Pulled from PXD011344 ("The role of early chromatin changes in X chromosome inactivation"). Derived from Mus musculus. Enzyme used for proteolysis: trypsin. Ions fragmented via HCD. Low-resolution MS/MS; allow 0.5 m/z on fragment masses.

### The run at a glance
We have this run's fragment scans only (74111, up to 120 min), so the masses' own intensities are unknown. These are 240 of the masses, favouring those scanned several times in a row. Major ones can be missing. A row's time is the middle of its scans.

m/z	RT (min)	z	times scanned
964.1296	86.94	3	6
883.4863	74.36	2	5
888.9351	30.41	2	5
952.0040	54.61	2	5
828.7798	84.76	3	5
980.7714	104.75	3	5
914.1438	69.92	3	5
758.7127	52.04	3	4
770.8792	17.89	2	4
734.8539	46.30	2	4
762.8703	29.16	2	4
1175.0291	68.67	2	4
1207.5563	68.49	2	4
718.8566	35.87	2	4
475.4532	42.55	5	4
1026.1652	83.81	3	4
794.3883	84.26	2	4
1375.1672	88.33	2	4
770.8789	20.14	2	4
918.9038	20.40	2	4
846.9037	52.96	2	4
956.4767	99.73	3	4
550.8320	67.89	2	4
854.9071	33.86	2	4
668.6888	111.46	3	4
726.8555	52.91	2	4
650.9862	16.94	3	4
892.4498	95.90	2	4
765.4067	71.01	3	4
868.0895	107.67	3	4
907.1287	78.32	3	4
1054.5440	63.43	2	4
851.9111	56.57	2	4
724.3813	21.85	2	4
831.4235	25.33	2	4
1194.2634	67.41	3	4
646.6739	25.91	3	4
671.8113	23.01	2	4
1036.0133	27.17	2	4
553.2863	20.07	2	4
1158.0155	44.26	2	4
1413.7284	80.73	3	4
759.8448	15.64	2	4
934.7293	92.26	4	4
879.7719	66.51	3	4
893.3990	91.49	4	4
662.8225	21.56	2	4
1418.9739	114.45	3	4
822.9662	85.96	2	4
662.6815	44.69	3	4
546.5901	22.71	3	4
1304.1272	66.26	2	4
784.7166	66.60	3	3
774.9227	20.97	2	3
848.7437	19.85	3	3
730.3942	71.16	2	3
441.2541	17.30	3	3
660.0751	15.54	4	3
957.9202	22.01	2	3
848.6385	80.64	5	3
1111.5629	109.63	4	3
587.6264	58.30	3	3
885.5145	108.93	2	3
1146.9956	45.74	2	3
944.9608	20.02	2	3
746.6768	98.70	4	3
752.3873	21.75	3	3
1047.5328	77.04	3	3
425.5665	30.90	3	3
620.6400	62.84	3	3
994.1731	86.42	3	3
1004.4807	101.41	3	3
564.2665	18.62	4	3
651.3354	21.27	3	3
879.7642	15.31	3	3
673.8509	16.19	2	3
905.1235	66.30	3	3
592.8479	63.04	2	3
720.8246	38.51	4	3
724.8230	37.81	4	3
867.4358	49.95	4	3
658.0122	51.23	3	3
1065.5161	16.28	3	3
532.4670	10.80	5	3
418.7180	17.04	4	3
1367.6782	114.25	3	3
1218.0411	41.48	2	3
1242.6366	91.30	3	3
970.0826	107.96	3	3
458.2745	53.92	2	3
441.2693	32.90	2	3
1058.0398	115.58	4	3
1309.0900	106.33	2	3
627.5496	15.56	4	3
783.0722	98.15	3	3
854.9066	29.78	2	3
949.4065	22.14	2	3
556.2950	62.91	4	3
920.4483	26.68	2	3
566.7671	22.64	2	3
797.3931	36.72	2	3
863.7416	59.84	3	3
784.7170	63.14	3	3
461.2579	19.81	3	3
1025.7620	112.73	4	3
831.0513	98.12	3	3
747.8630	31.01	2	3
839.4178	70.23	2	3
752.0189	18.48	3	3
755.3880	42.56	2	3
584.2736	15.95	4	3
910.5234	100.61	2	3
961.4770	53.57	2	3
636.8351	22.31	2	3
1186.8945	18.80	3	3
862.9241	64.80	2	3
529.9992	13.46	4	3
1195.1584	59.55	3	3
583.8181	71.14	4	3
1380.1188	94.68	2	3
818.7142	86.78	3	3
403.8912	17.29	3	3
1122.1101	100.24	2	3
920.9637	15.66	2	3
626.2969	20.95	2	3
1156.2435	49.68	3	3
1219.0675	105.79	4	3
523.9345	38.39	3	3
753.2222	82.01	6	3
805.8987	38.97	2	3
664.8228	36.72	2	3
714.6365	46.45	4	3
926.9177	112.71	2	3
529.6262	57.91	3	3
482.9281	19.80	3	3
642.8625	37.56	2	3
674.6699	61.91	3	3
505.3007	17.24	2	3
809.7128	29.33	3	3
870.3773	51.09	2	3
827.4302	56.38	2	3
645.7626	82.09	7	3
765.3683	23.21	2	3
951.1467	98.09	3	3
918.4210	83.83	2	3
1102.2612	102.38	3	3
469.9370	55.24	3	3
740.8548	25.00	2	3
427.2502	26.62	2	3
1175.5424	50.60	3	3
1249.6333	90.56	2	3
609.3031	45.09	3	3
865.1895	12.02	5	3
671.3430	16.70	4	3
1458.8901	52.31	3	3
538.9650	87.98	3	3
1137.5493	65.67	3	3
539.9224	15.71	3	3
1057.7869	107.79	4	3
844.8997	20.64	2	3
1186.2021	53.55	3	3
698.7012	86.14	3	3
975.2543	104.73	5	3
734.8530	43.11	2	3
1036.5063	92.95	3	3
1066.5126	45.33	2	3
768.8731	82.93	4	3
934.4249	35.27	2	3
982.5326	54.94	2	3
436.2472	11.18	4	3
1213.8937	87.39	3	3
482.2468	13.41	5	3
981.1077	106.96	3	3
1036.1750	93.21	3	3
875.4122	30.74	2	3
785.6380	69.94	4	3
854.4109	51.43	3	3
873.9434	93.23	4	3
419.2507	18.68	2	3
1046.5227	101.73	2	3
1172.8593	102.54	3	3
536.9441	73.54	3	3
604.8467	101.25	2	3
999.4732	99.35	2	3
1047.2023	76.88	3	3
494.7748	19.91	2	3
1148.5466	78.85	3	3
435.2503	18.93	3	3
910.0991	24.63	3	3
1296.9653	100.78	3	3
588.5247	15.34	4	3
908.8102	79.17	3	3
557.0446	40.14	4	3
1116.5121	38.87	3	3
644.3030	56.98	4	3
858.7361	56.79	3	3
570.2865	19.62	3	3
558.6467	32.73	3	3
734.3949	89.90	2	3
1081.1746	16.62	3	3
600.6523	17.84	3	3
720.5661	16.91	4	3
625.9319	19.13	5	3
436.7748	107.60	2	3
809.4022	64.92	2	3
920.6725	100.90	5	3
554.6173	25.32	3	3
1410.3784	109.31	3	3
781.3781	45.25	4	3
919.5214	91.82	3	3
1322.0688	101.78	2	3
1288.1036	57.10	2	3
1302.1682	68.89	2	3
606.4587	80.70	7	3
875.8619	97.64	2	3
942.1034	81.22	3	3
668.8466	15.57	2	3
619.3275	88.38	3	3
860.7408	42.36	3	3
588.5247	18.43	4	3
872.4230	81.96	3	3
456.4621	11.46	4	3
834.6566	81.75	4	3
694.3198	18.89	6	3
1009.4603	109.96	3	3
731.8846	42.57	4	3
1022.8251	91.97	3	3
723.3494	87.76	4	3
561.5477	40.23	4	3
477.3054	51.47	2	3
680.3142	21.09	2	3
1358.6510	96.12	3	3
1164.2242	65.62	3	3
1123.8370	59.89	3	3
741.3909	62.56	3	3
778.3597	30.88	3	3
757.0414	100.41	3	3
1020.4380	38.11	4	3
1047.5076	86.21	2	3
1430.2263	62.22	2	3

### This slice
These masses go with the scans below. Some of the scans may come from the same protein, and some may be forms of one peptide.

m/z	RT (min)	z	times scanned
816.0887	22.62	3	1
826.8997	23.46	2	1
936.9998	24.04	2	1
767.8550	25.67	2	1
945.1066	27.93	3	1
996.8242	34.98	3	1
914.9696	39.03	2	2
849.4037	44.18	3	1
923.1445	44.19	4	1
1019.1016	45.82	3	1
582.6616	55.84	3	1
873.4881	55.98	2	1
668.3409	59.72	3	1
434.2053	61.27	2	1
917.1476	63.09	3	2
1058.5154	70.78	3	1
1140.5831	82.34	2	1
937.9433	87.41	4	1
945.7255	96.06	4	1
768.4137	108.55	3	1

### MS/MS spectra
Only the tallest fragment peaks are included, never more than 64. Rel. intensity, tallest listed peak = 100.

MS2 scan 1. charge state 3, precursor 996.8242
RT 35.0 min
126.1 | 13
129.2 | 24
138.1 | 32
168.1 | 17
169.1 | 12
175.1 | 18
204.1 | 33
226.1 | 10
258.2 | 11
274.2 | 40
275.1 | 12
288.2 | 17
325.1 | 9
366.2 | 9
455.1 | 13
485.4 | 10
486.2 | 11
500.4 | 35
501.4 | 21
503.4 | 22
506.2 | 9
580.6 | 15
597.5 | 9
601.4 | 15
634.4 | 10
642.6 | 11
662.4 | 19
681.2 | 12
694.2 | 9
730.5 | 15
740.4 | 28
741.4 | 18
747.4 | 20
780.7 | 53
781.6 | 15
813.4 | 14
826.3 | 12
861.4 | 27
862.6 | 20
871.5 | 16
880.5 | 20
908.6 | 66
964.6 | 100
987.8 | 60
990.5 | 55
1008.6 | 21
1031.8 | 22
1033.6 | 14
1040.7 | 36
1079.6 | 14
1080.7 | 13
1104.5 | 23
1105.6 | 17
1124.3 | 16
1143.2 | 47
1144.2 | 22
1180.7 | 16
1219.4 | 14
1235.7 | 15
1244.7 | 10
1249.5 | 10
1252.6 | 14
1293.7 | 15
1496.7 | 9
Ion assignments:
908.6  b10
500.4  y4
138.1  y2^2+
740.4  b8
861.4  y7
1104.5  b12
503.4  b11^2+
1008.6  y8
880.5  a10
1105.6  b12 13C
1180.7  y10
1124.3  y20^2+
601.4  y5
730.5  y6
813.4  y14^2+
1079.6  y9
681.2  b14^2+
258.2  b3
485.4  b5
634.4  y11^2+
1496.7  y13
Sequences that fit: {"SLGRAPGTPAPVQEENDSTAFMETPKQK selected as M+2": 0.75, "SLGRAPGTPAPVQEEN(+0.98)DSTAFMETPKQK selected as M+1": 0.15, "SLGRAPGTPAPVQ(+0.98)EENDSTAFMETPKQK selected as M+1": 0.10}
Either deamidation, or the instrument picked a heavier isotope.

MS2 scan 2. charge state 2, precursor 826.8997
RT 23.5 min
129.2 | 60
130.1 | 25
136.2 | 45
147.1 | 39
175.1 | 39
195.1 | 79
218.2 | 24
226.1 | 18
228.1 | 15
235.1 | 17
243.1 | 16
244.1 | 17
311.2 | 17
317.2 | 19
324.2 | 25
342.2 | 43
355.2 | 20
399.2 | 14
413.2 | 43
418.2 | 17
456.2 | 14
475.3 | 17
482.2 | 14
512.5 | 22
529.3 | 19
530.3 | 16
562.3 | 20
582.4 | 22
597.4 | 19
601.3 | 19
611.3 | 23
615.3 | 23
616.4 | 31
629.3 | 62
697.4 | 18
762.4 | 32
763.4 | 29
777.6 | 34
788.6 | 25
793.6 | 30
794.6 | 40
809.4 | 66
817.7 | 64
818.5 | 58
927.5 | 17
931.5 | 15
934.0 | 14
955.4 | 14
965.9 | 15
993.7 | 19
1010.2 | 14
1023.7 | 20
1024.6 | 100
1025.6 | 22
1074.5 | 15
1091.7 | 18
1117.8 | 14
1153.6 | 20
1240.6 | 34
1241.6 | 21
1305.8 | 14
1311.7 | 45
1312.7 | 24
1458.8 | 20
Ion assignments:
1024.6  y10
195.1  b2
809.4  b8-18
817.7  prec-18^2+
629.3  b6
129.2  y1-18
136.2  Y immonium
1311.7  y13
413.2  b4
342.2  b3
147.1  y1
1240.6  y12
324.2  b3-18
1312.7  y13 13C
611.3  b6-18
1025.6  y10 13C
1241.6  y12 13C
1153.6  y11
562.3  y6
1458.8  y14
317.2  y3
601.3  a6
697.4  b14^2+
475.3  y5
927.5  y9
243.1  y2-17
482.2  b5-18
Sequences that fit: {"HGFASEPTTYSSAGLK": 0.99}

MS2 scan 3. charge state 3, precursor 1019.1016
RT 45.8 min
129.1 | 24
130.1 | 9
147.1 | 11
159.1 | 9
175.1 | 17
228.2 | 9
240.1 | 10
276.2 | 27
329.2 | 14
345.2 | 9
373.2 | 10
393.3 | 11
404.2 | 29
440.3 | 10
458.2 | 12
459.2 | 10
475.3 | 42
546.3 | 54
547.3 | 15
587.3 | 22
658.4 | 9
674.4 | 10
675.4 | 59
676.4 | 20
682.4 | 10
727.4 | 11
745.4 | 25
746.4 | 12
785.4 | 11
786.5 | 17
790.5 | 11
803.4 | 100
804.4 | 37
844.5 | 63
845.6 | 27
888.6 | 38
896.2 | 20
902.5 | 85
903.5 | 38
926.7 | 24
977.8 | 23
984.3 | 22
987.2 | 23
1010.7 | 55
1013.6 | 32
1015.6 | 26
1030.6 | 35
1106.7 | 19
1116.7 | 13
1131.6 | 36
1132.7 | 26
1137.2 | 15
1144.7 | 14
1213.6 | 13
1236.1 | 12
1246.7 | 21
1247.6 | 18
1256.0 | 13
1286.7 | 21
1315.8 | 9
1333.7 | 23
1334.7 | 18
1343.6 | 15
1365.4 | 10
Ion assignments:
803.4  y7
902.5  y8
844.5  b8
675.4  y6
546.3  y5
475.3  y4
903.5  y8 13C
804.4  y7 13C
1131.6  y10
1030.6  y9
1013.6  b19^2+
404.2  y3
845.6  b8 13C
276.2  y2
1132.7  y10 13C
745.4  b7
1333.7  y12
587.3  b5
1246.7  y11 or b12
676.4  y6 13C
1106.7  y20^2+
1334.7  y12 13C
175.1  y1
547.3  y5 13C
1343.6  b13
329.2  b3
1256.0  b23^2+
458.2  b4
746.4  b7 13C
727.4  b7-18
785.4  y7-18
440.3  b4-18
373.2  b7^2+
240.1  b2-18
674.4  b6
Sequences that fit: {"KEAEESAVCAVED(-18.01)M(+15.99)ECSDTQVQEAAQTR": 0.50, "KEAEESAVCAVE(-18.01)DM(+15.99)ECSDTQVQEAAQTR": 0.30, "KEAEESAVCAVEDM(+15.99)E(-18.01)CSDTQVQEAAQTR": 0.05}
These differ only in where the modification sits.

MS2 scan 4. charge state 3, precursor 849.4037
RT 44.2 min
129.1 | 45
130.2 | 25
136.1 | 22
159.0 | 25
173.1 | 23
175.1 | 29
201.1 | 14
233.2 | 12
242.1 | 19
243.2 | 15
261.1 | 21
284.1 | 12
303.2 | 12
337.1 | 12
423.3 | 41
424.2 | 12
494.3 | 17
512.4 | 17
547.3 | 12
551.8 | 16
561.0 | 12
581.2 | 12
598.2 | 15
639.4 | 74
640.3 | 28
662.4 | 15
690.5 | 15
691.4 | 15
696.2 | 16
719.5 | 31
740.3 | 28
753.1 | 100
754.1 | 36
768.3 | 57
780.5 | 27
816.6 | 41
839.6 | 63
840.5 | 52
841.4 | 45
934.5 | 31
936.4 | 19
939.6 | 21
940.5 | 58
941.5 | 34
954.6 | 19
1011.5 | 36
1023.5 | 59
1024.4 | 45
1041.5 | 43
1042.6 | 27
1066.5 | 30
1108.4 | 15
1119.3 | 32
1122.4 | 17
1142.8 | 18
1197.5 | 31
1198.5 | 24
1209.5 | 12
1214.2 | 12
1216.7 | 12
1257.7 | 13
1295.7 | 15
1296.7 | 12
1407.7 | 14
Ion assignments:
753.1  y13^2+ or b14^2+
839.6  y15^2+
1023.5  b10-18 or y9-18
1041.5  y9 or b10
175.1  y1
136.1  Y immonium
936.4  y8-18
954.6  y8
581.2  y5
1209.5  y22^2+
Sequences that fit: {"KANIRDNGDGTYTVSYLPDM(+15.99)SGR": 0.90, "ETAAAHQASSSPPIDAATAEPYGFR selected as M+1": 0.05}
Another sequence also explains some of the peaks.

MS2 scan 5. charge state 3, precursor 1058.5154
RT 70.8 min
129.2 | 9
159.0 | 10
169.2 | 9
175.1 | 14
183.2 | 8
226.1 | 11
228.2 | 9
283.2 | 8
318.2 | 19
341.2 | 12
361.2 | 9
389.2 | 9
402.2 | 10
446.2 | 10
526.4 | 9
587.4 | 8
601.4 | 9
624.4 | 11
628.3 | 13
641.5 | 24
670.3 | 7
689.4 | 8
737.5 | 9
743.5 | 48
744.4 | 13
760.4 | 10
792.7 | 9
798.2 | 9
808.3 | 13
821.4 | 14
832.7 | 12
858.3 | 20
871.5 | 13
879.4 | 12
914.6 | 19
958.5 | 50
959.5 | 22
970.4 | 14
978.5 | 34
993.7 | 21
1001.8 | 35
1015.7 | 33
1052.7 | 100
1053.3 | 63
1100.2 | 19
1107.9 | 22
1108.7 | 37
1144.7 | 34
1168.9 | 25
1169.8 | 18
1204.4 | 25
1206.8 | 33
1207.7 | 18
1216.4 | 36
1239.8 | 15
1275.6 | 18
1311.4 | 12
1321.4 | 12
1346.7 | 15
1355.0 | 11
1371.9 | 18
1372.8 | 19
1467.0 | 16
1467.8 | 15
Ion assignments:
1052.7  prec-18^3+
958.5  y8
743.5  y6
1108.7  b20^2+
1216.4  b22^2+
1001.8  y26^3+
1144.7  y10
1015.7  b18^2+
641.5  y11^2+
959.5  y8 13C
993.7  y18^2+
914.6  y16^2+
318.2  b3
1275.6  b11
1346.7  b12
175.1  y1
821.4  y15^2+
871.5  y7
744.4  y6 13C
1321.4  b24^2+
402.2  y3
159.0  W immonium
Sequences that fit: {"GIFLGDQWRDSAWGTSDHSVSQPIMVQR": 0.99}

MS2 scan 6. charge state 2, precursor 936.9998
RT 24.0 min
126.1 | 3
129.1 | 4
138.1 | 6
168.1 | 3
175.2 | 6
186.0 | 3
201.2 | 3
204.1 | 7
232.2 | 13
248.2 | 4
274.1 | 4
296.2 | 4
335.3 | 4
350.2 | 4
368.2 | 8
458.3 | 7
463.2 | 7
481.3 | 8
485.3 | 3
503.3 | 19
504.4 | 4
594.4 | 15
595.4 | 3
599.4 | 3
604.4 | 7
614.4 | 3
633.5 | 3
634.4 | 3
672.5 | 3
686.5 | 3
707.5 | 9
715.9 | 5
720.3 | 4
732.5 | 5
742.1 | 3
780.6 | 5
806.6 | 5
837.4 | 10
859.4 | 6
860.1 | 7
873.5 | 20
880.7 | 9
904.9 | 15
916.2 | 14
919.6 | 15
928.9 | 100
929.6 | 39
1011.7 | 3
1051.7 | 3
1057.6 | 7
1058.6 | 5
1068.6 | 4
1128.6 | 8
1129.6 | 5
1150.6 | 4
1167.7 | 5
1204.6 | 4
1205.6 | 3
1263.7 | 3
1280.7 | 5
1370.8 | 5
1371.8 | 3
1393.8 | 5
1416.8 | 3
Ion assignments:
928.9  prec-17^2+
503.3  y5
837.4  y16^2+
880.7  y17^2+
1128.6  y11
604.4  y6
1057.6  y10
780.6  y15^2+
1058.6  y10 13C
1129.6  y11 13C
1370.8  b13
715.9  y14^2+
732.5  y7
129.1  y1-18
504.4  y5 13C
296.2  b3-18
335.3  y3
248.2  y2
1371.8  b13 13C
201.2  b2
485.3  y5-18
672.5  y13^2+
599.4  b6-18
Sequences that fit: {"ISLESSQAEPVKTPASTK": 0.99}

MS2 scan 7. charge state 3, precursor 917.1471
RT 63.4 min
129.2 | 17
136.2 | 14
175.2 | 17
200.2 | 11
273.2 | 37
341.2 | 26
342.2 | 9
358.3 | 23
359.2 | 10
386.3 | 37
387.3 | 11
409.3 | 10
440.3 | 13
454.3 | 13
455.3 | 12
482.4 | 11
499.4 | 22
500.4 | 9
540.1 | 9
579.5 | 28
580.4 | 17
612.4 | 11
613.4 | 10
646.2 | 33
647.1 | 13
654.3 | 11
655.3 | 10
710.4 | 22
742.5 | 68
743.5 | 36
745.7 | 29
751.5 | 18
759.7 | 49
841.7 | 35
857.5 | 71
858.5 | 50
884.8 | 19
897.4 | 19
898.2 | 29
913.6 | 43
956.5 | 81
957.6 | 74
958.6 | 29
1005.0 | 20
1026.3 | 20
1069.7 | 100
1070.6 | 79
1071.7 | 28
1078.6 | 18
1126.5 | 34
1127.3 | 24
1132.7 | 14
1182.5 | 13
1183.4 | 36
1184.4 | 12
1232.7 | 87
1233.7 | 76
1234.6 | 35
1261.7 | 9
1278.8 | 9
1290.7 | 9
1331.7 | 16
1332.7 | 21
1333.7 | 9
Ion assignments:
1069.7  y9 or y18^2+
1232.7  y10
956.5  y8
1233.7  y10 13C
857.5  y7
742.5  y6
858.5  y7 13C
759.7  b14^2+
386.3  b4
273.2  b3
743.5  y6 13C
1126.5  y19^2+
646.2  b12^2+
579.5  y5
358.3  a4
499.4  b5
1026.3  y17^2+
1078.6  b10
175.2  y1
1331.7  y11
136.2  Y immonium
482.4  b5-17
387.3  b4 13C
612.4  b6
409.3  y3
540.1  b10^2+
500.4  b5 13C
1290.7  b12
Sequences that fit: {"ASNLLLSHKNPDQVYLVDYGLAYR": 0.99}

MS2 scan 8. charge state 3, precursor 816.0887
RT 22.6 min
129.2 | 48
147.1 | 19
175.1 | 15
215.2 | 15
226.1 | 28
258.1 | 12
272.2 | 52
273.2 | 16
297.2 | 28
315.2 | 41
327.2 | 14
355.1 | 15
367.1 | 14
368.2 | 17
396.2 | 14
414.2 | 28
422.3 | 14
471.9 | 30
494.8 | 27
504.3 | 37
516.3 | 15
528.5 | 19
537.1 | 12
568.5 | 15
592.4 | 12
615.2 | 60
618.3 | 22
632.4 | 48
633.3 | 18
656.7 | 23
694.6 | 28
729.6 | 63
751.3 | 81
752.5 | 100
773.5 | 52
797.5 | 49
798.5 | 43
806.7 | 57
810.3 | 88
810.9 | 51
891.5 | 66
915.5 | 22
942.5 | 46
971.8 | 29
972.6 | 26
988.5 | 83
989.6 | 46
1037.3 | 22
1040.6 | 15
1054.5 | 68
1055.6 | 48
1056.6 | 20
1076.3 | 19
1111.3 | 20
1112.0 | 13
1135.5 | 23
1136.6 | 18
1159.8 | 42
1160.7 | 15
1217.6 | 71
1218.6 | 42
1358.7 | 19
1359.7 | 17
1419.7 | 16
Ion assignments:
810.3  prec-18^3+
988.5  y9
891.5  y8
773.5  y21^3+
632.4  y11^2+
129.2  y1-18
942.5  b9
989.6  y9 13C
1159.8  y21^2+
504.3  y4
471.9  b9^2+
226.1  b2
297.2  b3
494.8  y9^2+
1135.5  y10
656.7  b12^2+
618.3  b6
1111.3  y20^2+
147.1  y1
528.5  b10^2+
1136.6  y10 13C
1040.6  b19^2+
568.5  y10^2+
422.3  b8^2+ or y11^3+
592.4  b11^2+
Sequences that fit: {"KPAGYTPQVIQQFPSKGDHGYK": 0.99}

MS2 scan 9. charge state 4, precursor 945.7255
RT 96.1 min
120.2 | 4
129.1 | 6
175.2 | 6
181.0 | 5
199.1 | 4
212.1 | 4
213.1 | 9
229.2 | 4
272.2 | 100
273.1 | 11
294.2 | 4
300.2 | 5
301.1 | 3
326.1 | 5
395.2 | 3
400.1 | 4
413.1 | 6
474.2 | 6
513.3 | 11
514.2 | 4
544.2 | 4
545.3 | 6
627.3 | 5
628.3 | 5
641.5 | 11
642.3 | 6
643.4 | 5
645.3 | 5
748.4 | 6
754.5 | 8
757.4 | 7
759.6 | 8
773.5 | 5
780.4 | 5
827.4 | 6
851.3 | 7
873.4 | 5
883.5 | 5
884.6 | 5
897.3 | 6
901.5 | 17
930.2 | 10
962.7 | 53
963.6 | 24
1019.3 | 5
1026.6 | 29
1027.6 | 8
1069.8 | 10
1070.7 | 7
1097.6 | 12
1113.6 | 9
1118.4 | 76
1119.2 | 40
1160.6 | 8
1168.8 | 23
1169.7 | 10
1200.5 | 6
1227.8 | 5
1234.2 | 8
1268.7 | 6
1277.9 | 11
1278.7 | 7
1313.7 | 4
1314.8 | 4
Ion assignments:
272.2  y2
1118.4  y18^2+
962.7  y15^2+
1168.8  y19^2+
901.5  b8
641.5  b6
1277.9  y21^2+
1069.8  y17^2+
1113.6  b10
1234.2  y20^2+
754.5  b7
757.4  y6
175.2  y1
642.3  b6 13C
884.6  b8-17
883.5  b8-18
1313.7  b12
1314.8  b12 13C
120.2  F immonium
Sequences that fit: {"IKDNAVLFPDISMTPTIPWSPNRQWDEQLDPR": 0.98}

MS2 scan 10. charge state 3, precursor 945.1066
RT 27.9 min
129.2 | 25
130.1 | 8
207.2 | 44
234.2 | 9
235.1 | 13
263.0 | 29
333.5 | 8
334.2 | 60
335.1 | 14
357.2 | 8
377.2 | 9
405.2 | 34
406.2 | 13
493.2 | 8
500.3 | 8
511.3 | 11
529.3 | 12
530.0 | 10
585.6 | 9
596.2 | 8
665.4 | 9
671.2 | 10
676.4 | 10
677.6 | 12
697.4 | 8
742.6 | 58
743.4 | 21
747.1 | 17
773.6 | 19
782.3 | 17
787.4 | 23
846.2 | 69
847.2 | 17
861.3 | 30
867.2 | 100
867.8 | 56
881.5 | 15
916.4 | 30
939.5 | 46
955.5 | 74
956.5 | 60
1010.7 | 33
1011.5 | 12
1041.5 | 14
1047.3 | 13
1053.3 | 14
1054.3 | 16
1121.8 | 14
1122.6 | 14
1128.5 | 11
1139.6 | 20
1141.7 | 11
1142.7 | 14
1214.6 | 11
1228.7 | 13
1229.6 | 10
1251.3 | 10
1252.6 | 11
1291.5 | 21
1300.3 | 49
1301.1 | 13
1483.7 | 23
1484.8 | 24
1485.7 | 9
Ion assignments:
867.2  y25^3+
1300.3  y25^2+
939.5  prec-18^3+
207.2  a2
916.4  y26^3+
129.2  y1-18
1139.6  y11
1053.3  b20^2+ or y20^2+
235.1  b2
677.6  y13^2+
1252.6  y12
234.2  y2
697.4  b13^2+
Sequences that fit: {"SFPSGDHSHLLNTSTLEGSHGSSYTSK": 0.90}

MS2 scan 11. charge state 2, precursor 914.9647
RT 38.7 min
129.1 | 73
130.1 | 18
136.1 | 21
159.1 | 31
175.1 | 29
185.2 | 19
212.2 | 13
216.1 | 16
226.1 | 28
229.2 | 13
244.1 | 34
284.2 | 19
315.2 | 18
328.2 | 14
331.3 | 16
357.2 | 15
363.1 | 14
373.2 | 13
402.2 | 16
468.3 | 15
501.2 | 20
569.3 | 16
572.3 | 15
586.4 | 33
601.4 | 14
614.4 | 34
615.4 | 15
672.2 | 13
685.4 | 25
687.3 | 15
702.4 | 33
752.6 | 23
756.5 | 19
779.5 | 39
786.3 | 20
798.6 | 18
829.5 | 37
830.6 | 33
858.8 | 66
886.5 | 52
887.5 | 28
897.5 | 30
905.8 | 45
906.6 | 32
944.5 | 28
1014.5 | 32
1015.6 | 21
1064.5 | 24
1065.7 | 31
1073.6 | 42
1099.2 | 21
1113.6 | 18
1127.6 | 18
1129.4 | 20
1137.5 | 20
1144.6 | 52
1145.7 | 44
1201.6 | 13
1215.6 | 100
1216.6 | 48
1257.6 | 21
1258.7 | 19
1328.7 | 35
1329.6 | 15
Ion assignments:
1215.6  y11
1144.6  y10
1216.6  y11 13C
905.8  prec-18^2+
1145.7  y10 13C
1073.6  y9
1328.7  y12
244.1  b2
614.4  b5
586.4  a5
702.4  y6
159.1  W immonium
175.1  y1
944.5  y8
226.1  b2-18
685.4  b6
501.2  b4
756.5  b7
315.2  b3
1127.6  b10
216.1  a2
615.4  b5 13C
1329.6  y12 13C
363.1  y3
Sequences that fit: {"KDAWIAAEQNPIETSR": 0.99}

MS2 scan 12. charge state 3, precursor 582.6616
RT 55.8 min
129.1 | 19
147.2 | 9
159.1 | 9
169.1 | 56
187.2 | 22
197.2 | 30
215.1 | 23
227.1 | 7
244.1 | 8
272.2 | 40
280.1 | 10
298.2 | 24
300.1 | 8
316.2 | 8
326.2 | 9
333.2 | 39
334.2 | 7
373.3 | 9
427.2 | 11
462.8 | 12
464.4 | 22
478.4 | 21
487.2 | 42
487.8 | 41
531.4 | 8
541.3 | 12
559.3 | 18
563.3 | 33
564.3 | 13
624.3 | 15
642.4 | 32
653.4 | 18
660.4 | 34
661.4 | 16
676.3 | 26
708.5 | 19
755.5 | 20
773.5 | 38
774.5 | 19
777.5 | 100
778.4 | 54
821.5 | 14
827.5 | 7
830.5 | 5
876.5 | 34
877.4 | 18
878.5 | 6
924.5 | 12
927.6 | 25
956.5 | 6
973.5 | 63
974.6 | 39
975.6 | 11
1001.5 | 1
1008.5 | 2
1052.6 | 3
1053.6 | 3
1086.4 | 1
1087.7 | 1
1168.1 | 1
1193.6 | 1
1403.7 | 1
Ion assignments:
777.5  y6
973.5  y8
778.4  y6 13C
487.2  y8^2+
333.2  y2
974.6  y8 13C
773.5  b7
876.5  y7
660.4  b6
563.3  y4
642.4  b6-18
197.2  b2-18
676.3  y5
215.1  b2
187.2  a2
478.4  y8-18^2+
755.5  b7-18
129.1  y1-18
774.5  b7 13C
559.3  b5
877.4  y7 13C
661.4  b6 13C
564.3  y4 13C
541.3  b5-18
280.1  b5^2+
326.2  b3-17
159.1  W immonium
147.2  y1
316.2  y2-17
531.4  a5
956.5  y8-17
1052.6  b10-18
1403.7  y12
Sequences that fit: {"ITKDTTLPVTLTEWK": 0.99}

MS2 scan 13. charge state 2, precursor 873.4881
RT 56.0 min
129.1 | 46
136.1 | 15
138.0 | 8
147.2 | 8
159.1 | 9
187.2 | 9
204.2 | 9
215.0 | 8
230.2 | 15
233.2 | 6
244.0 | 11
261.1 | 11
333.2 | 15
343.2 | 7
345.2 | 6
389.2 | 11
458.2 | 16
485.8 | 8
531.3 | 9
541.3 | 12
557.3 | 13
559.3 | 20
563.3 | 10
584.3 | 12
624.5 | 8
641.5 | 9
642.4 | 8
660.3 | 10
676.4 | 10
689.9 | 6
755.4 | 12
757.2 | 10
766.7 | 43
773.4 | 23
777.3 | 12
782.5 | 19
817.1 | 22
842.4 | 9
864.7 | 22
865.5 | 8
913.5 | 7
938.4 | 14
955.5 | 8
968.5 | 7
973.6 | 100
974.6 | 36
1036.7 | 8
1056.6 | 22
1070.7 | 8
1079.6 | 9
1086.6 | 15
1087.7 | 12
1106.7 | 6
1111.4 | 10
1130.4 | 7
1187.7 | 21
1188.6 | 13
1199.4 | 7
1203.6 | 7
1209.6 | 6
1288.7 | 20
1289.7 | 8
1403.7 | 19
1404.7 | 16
The same neutral mass as scan 12, at another charge and at about the same time. Recurring here: that scan's b7, y1, y2, y4, y5, y6, y8 and y12.
Ion assignments:
973.6  y8
129.1  y1-18
766.7  y13^2+
974.6  y8 13C
773.4  b7
817.1  y14^2+
864.7  prec-18^2+
1187.7  y10
559.3  b5
1288.7  y11
1403.7  y12
458.2  b4
1404.7  y12 13C
1086.6  y9
333.2  y2
1188.6  y10 13C
1087.7  y9 13C
777.3  y6
755.4  b7-18
541.3  b5-18
563.3  y4
660.3  b6
676.4  y5
159.1  W immonium
842.4  a8
187.2  a2
531.3  a5
215.0  b2
955.5  y8-18
147.2  y1
1289.7  y11 13C
1070.7  b10
343.2  b3
Sequences that fit: {"ITKDTTLPVTLTEWK": 0.99}

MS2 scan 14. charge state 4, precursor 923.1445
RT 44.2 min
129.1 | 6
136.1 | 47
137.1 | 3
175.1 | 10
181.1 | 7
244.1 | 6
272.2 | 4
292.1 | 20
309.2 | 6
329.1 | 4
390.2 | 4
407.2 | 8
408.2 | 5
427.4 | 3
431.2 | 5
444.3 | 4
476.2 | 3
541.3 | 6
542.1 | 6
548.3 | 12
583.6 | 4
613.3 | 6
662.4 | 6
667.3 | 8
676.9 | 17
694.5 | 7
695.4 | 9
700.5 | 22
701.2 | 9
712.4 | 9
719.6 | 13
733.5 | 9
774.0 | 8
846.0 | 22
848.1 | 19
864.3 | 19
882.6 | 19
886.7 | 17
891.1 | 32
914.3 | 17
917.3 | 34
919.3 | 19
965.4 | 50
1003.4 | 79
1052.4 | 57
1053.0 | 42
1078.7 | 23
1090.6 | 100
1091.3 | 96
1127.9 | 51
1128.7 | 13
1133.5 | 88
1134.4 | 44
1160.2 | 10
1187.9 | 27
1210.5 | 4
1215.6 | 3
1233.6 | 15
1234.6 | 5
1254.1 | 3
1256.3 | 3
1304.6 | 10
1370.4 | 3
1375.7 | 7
Ion assignments:
1090.6  y30^3+
1133.5  y31^3+
1003.4  y28^3+
1052.4  y29^3+
965.4  y27^3+
136.1  Y immonium
1187.9  y32^3+
1078.7  y21^2+
700.5  y20^3+
292.1  b3
848.1  y16^2+
864.3  y24^3+ or b24-18^3+
676.9  y12^2+ or b12-18^2+
719.6  y21^3+
1304.6  b24^2+
175.1  y1
1160.2  y22^2+ or b22-18^2+
774.0  y22^3+
667.3  y6
129.1  b2
541.3  y10^2+
431.2  y8^2+
1370.4  b12
Sequences that fit: {"GAYQDFNGMDRDYGPGSYGGLDRDYGHGSYGGQR selected as M+1": 0.85}

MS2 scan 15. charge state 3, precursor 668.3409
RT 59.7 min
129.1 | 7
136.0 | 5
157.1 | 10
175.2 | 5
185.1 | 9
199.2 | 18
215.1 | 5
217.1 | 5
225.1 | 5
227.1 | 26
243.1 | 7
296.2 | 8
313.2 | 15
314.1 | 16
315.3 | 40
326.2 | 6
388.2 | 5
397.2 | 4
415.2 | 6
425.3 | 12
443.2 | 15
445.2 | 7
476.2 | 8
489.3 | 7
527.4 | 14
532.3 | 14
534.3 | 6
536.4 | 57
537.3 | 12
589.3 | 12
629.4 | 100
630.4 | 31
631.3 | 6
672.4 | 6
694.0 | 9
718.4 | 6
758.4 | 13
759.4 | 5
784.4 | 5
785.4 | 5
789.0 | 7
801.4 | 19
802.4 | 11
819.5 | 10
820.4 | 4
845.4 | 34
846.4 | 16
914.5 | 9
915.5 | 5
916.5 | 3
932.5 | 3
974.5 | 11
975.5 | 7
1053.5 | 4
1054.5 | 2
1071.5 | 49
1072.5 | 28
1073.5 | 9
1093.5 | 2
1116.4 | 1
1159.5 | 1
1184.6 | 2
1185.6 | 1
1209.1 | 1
Ion assignments:
629.4  y6
536.4  y10^2+
1071.5  y10
315.3  y6^2+
845.4  y8
630.4  y6 13C
1072.5  y10 13C
801.4  b7-18
846.4  y8 13C
313.2  b3
527.4  y10-18^2+
532.3  y5
758.4  y7
589.3  b5
974.5  y9
157.1  a2 or y1-18
819.5  b7
185.1  b2
914.5  b8-18
296.2  b3-17
476.2  b4
445.2  y4
975.5  y9 13C
718.4  b6
175.2  y1
388.2  y3
136.0  Y immonium
759.4  y7 13C
820.4  b7 13C
1053.5  y10-18
932.5  b8
1184.6  y11
1185.6  y11 13C
Sequences that fit: {"ALQYLETIPESEPSGVNR": 0.99}

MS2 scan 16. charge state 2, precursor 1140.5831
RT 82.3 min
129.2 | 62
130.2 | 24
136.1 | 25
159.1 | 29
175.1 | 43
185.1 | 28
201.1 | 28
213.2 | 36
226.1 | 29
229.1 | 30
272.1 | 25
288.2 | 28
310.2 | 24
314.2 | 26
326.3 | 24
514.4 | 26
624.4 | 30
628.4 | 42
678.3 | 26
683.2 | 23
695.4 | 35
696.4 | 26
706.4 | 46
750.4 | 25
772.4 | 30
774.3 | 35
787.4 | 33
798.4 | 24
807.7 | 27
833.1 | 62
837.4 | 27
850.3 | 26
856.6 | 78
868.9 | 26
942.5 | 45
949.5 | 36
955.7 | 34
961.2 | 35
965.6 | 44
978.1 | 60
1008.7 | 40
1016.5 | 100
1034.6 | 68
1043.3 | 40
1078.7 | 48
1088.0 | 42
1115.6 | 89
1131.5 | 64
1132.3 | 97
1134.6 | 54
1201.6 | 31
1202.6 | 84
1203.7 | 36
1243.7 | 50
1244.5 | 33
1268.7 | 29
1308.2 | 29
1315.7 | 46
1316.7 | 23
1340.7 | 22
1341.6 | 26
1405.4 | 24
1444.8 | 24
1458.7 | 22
Ion assignments:
1115.6  y9
1202.6  y10
856.6  y14^2+
1034.6  y18^2+
1131.5  prec-18^2+
978.1  y17^2+
1078.7  b10
1315.7  y11
706.4  b7
942.5  y16^2+
965.6  b9
175.1  y1
1203.7  y10 13C
213.2  b2
772.4  y6
229.1  y2-17
185.1  a2
837.4  b8
678.3  a7
136.1  Y immonium
326.3  b3
1316.7  y11 13C
Sequences that fit: {"IVLAGDHMQLSPFVYSEFAR": 0.99}

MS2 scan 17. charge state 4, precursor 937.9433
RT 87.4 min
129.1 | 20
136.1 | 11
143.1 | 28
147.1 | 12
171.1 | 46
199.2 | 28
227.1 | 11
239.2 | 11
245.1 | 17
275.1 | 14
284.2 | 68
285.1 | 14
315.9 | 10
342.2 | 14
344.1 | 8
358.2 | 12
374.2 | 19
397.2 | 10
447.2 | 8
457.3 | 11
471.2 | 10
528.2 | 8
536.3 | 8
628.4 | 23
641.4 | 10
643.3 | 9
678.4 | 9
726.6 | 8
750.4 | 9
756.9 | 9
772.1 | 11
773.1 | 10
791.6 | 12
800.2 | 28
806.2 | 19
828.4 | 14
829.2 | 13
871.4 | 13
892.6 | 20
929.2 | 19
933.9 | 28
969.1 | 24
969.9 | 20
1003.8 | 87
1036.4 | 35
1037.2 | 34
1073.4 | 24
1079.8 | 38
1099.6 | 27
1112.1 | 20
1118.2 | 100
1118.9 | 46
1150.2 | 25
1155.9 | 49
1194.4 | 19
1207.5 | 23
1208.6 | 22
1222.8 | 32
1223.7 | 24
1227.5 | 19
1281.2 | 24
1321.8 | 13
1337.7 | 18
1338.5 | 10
Ion assignments:
1118.2  y29^3+
1003.8  y26^3+
284.2  b3
1155.9  y30^3+
171.1  b2
1079.8  y28^3+
1036.4  y27^3+
1222.8  y21^2+
143.1  a2
933.9  b18^2+
129.1  y1-18
1227.5  y10
1194.4  y20^2+
374.2  y3
275.1  y2
147.1  y1
136.1  Y immonium
397.2  b4
641.4  b6
678.4  y11^2+
750.4  y6
Sequences that fit: {"AVLIDEVCTMNDGPHSALYTMMKDQYANYVVQK selected as M+1": 0.80, "AVLIDEVCTMN(+0.98)DGPHSALYTMMKDQYANYVVQK": 0.05}
Either deamidation, or the instrument picked a heavier isotope.

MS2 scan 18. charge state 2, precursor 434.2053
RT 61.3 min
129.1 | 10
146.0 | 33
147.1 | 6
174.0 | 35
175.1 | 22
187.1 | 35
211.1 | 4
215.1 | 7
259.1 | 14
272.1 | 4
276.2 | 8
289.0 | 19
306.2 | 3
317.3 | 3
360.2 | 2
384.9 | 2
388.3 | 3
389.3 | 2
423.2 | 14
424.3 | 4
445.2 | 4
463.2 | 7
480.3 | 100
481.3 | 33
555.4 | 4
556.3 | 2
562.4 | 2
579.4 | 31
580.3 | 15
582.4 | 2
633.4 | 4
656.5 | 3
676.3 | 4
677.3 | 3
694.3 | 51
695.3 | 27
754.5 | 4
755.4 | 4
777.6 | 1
Ion assignments:
480.3  y4
694.3  y6
174.0  b1
481.3  y4 13C
146.0  a1
579.4  y5
695.3  y6 13C
175.1  y1
289.0  b2
580.3  y5 13C
423.2  y3
259.1  y2-17
276.2  y2
463.2  y4-17
445.2  b4
424.3  y3 13C
676.3  y6-18
272.1  b2-17
388.3  b3
360.2  a3
Sequences that fit: {"(+42.01)-MDVGFTR": 0.99}

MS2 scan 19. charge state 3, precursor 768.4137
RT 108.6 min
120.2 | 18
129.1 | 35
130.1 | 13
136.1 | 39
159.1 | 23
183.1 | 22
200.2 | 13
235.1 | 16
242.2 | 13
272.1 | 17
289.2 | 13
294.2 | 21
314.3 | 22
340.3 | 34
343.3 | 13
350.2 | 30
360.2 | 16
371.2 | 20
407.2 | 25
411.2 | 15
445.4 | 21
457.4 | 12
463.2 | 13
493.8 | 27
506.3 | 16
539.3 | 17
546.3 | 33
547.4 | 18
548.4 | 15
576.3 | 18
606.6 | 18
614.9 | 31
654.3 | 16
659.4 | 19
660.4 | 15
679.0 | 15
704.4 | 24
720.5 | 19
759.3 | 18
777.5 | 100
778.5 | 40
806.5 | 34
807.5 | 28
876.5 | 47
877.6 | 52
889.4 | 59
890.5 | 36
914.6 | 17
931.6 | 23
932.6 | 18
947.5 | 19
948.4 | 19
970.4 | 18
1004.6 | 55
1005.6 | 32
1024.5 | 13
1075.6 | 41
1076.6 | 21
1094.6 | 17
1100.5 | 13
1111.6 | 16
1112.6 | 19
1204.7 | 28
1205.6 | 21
Ion assignments:
777.5  y7
889.4  b8
1004.6  y10
876.5  y8
1075.6  y11
778.5  y7 13C
136.1  Y immonium
890.5  b8 13C
129.1  y1-18
614.9  b11^2+
350.2  b3
1204.7  y12
407.2  y3
704.4  b6
1076.6  y11 13C
1205.6  y12 13C
294.2  y2
947.5  y9
659.4  y13^2+
720.5  y6
120.2  F immonium
576.3  b5
506.3  y4
235.1  b2
679.0  b13^2+
463.2  b4
Sequences that fit: {"YADLLQANPLEAGAVGDVVIFK": 0.99}

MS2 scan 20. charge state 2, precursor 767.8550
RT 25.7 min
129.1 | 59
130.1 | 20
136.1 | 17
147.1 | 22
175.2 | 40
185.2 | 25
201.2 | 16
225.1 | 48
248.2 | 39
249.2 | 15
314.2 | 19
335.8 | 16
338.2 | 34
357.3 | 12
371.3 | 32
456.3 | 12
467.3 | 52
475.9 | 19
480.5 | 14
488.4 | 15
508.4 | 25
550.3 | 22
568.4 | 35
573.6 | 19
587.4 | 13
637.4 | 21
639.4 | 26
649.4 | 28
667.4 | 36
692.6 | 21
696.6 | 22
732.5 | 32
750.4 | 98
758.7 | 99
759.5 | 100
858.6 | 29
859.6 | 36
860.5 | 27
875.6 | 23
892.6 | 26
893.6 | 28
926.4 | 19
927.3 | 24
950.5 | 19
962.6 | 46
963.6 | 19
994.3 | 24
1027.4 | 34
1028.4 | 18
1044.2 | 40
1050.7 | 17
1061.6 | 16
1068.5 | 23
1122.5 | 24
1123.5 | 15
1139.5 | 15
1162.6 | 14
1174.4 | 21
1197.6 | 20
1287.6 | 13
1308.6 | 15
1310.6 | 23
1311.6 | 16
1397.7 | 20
Ion assignments:
758.7  prec-18^2+
129.1  y1-18
467.3  b4
225.1  b2
248.2  y2
1027.4  b10
338.2  b3
639.4  b6
508.4  y4
1310.6  y12
1068.5  y10
147.1  y1
1174.4  b11
1197.6  y11
1397.7  y13
1028.4  b10 13C
1311.6  y12 13C
1287.6  b12
Sequences that fit: {"HSLEGDEGSDFITK": 0.99}

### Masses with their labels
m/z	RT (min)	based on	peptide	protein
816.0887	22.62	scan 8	KPAGYTPQVIQQFPSKGDHGYK	Dennd2c
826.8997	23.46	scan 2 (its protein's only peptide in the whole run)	HGFASEPTTYSSAGLK	Dbf4 (rests on one peptide)
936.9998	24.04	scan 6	ISLESSQAEPVKTPASTK	Mki67
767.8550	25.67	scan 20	HSLEGDEGSDFITK	Txlng
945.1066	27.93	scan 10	SFPSGDHSHLLNTSTLEGSHGSSYTSK	Znf106
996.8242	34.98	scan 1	SLGRAPGTPAPVQEENDSTAFMETPKQK selected as M+2 (uncertain)	Mki67
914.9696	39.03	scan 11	KDAWIAAEQNPIETSR	Znf106
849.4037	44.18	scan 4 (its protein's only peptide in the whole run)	KANIRDNGDGTYTVSYLPDM(+15.99)SGR	Flnc (rests on one peptide)
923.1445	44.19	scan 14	GAYQDFNGMDRDYGPGSYGGLDRDYGHGSYGGQR selected as M+1	Znf326
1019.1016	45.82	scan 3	KEAEESAVCAVED(-18.01)M(+15.99)ECSDTQVQEAAQTR (site uncertain)	Vrk1
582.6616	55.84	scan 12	ITKDTTLPVTLTEWK	Dennd2c
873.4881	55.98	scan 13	ITKDTTLPVTLTEWK	Dennd2c
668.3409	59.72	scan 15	ALQYLETIPESEPSGVNR	Dennd2c
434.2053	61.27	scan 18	(+42.01)-MDVGFTR	Dennd2c
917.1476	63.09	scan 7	ASNLLLSHKNPDQVYLVDYGLAYR	Vrk1
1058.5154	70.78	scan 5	GIFLGDQWRDSAWGTSDHSVSQPIMVQR	Pum1
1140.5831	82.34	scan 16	IVLAGDHMQLSPFVYSEFAR	Helz
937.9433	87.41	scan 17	AVLIDEVCTMNDGPHSALYTMMKDQYANYVVQK selected as M+1 (uncertain)	Pum1
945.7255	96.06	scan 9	IKDNAVLFPDISMTPTIPWSPNRQWDEQLDPR	Helz
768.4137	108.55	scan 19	YADLLQANPLEAGAVGDVVIFK	Tasor

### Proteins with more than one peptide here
- Scans 1 and 6: 2 peptides of Proliferation marker protein Ki-67 (Mki67, E9PVX6). These scans cover residues 1231-1248 and 1982-2009 of its 3177 residues.
- Scans 3 and 7: 2 peptides of Serine/threonine-protein kinase VRK1 (Vrk1, Q80X41). These scans cover residues 180-203 and 360-387 of its 440 residues.
- Scans 5 and 17: 2 peptides of Pumilio homolog 1 (Pum1, Q80U78). These scans cover residues 165-192 and 1098-1130 of its 1189 residues.
- Scans 8, 12, 13, 15 and 18: 4 peptides of DENN domain-containing protein 2C (Dennd2c, Q6P9P8). These scans cover residues 1-7, 366-380, 490-511 and 882-899 of its 914 residues.
- Scans 9 and 16: 2 peptides of Probable helicase with zinc finger domain (Helz, Q6DFV5). These scans cover residues 610-641 and 817-836 of its 1964 residues.
- Scans 10 and 11: 2 peptides of Zinc finger protein 106 (Znf106, O88466). These scans cover residues 498-524 and 1460-1475 of its 1888 residues.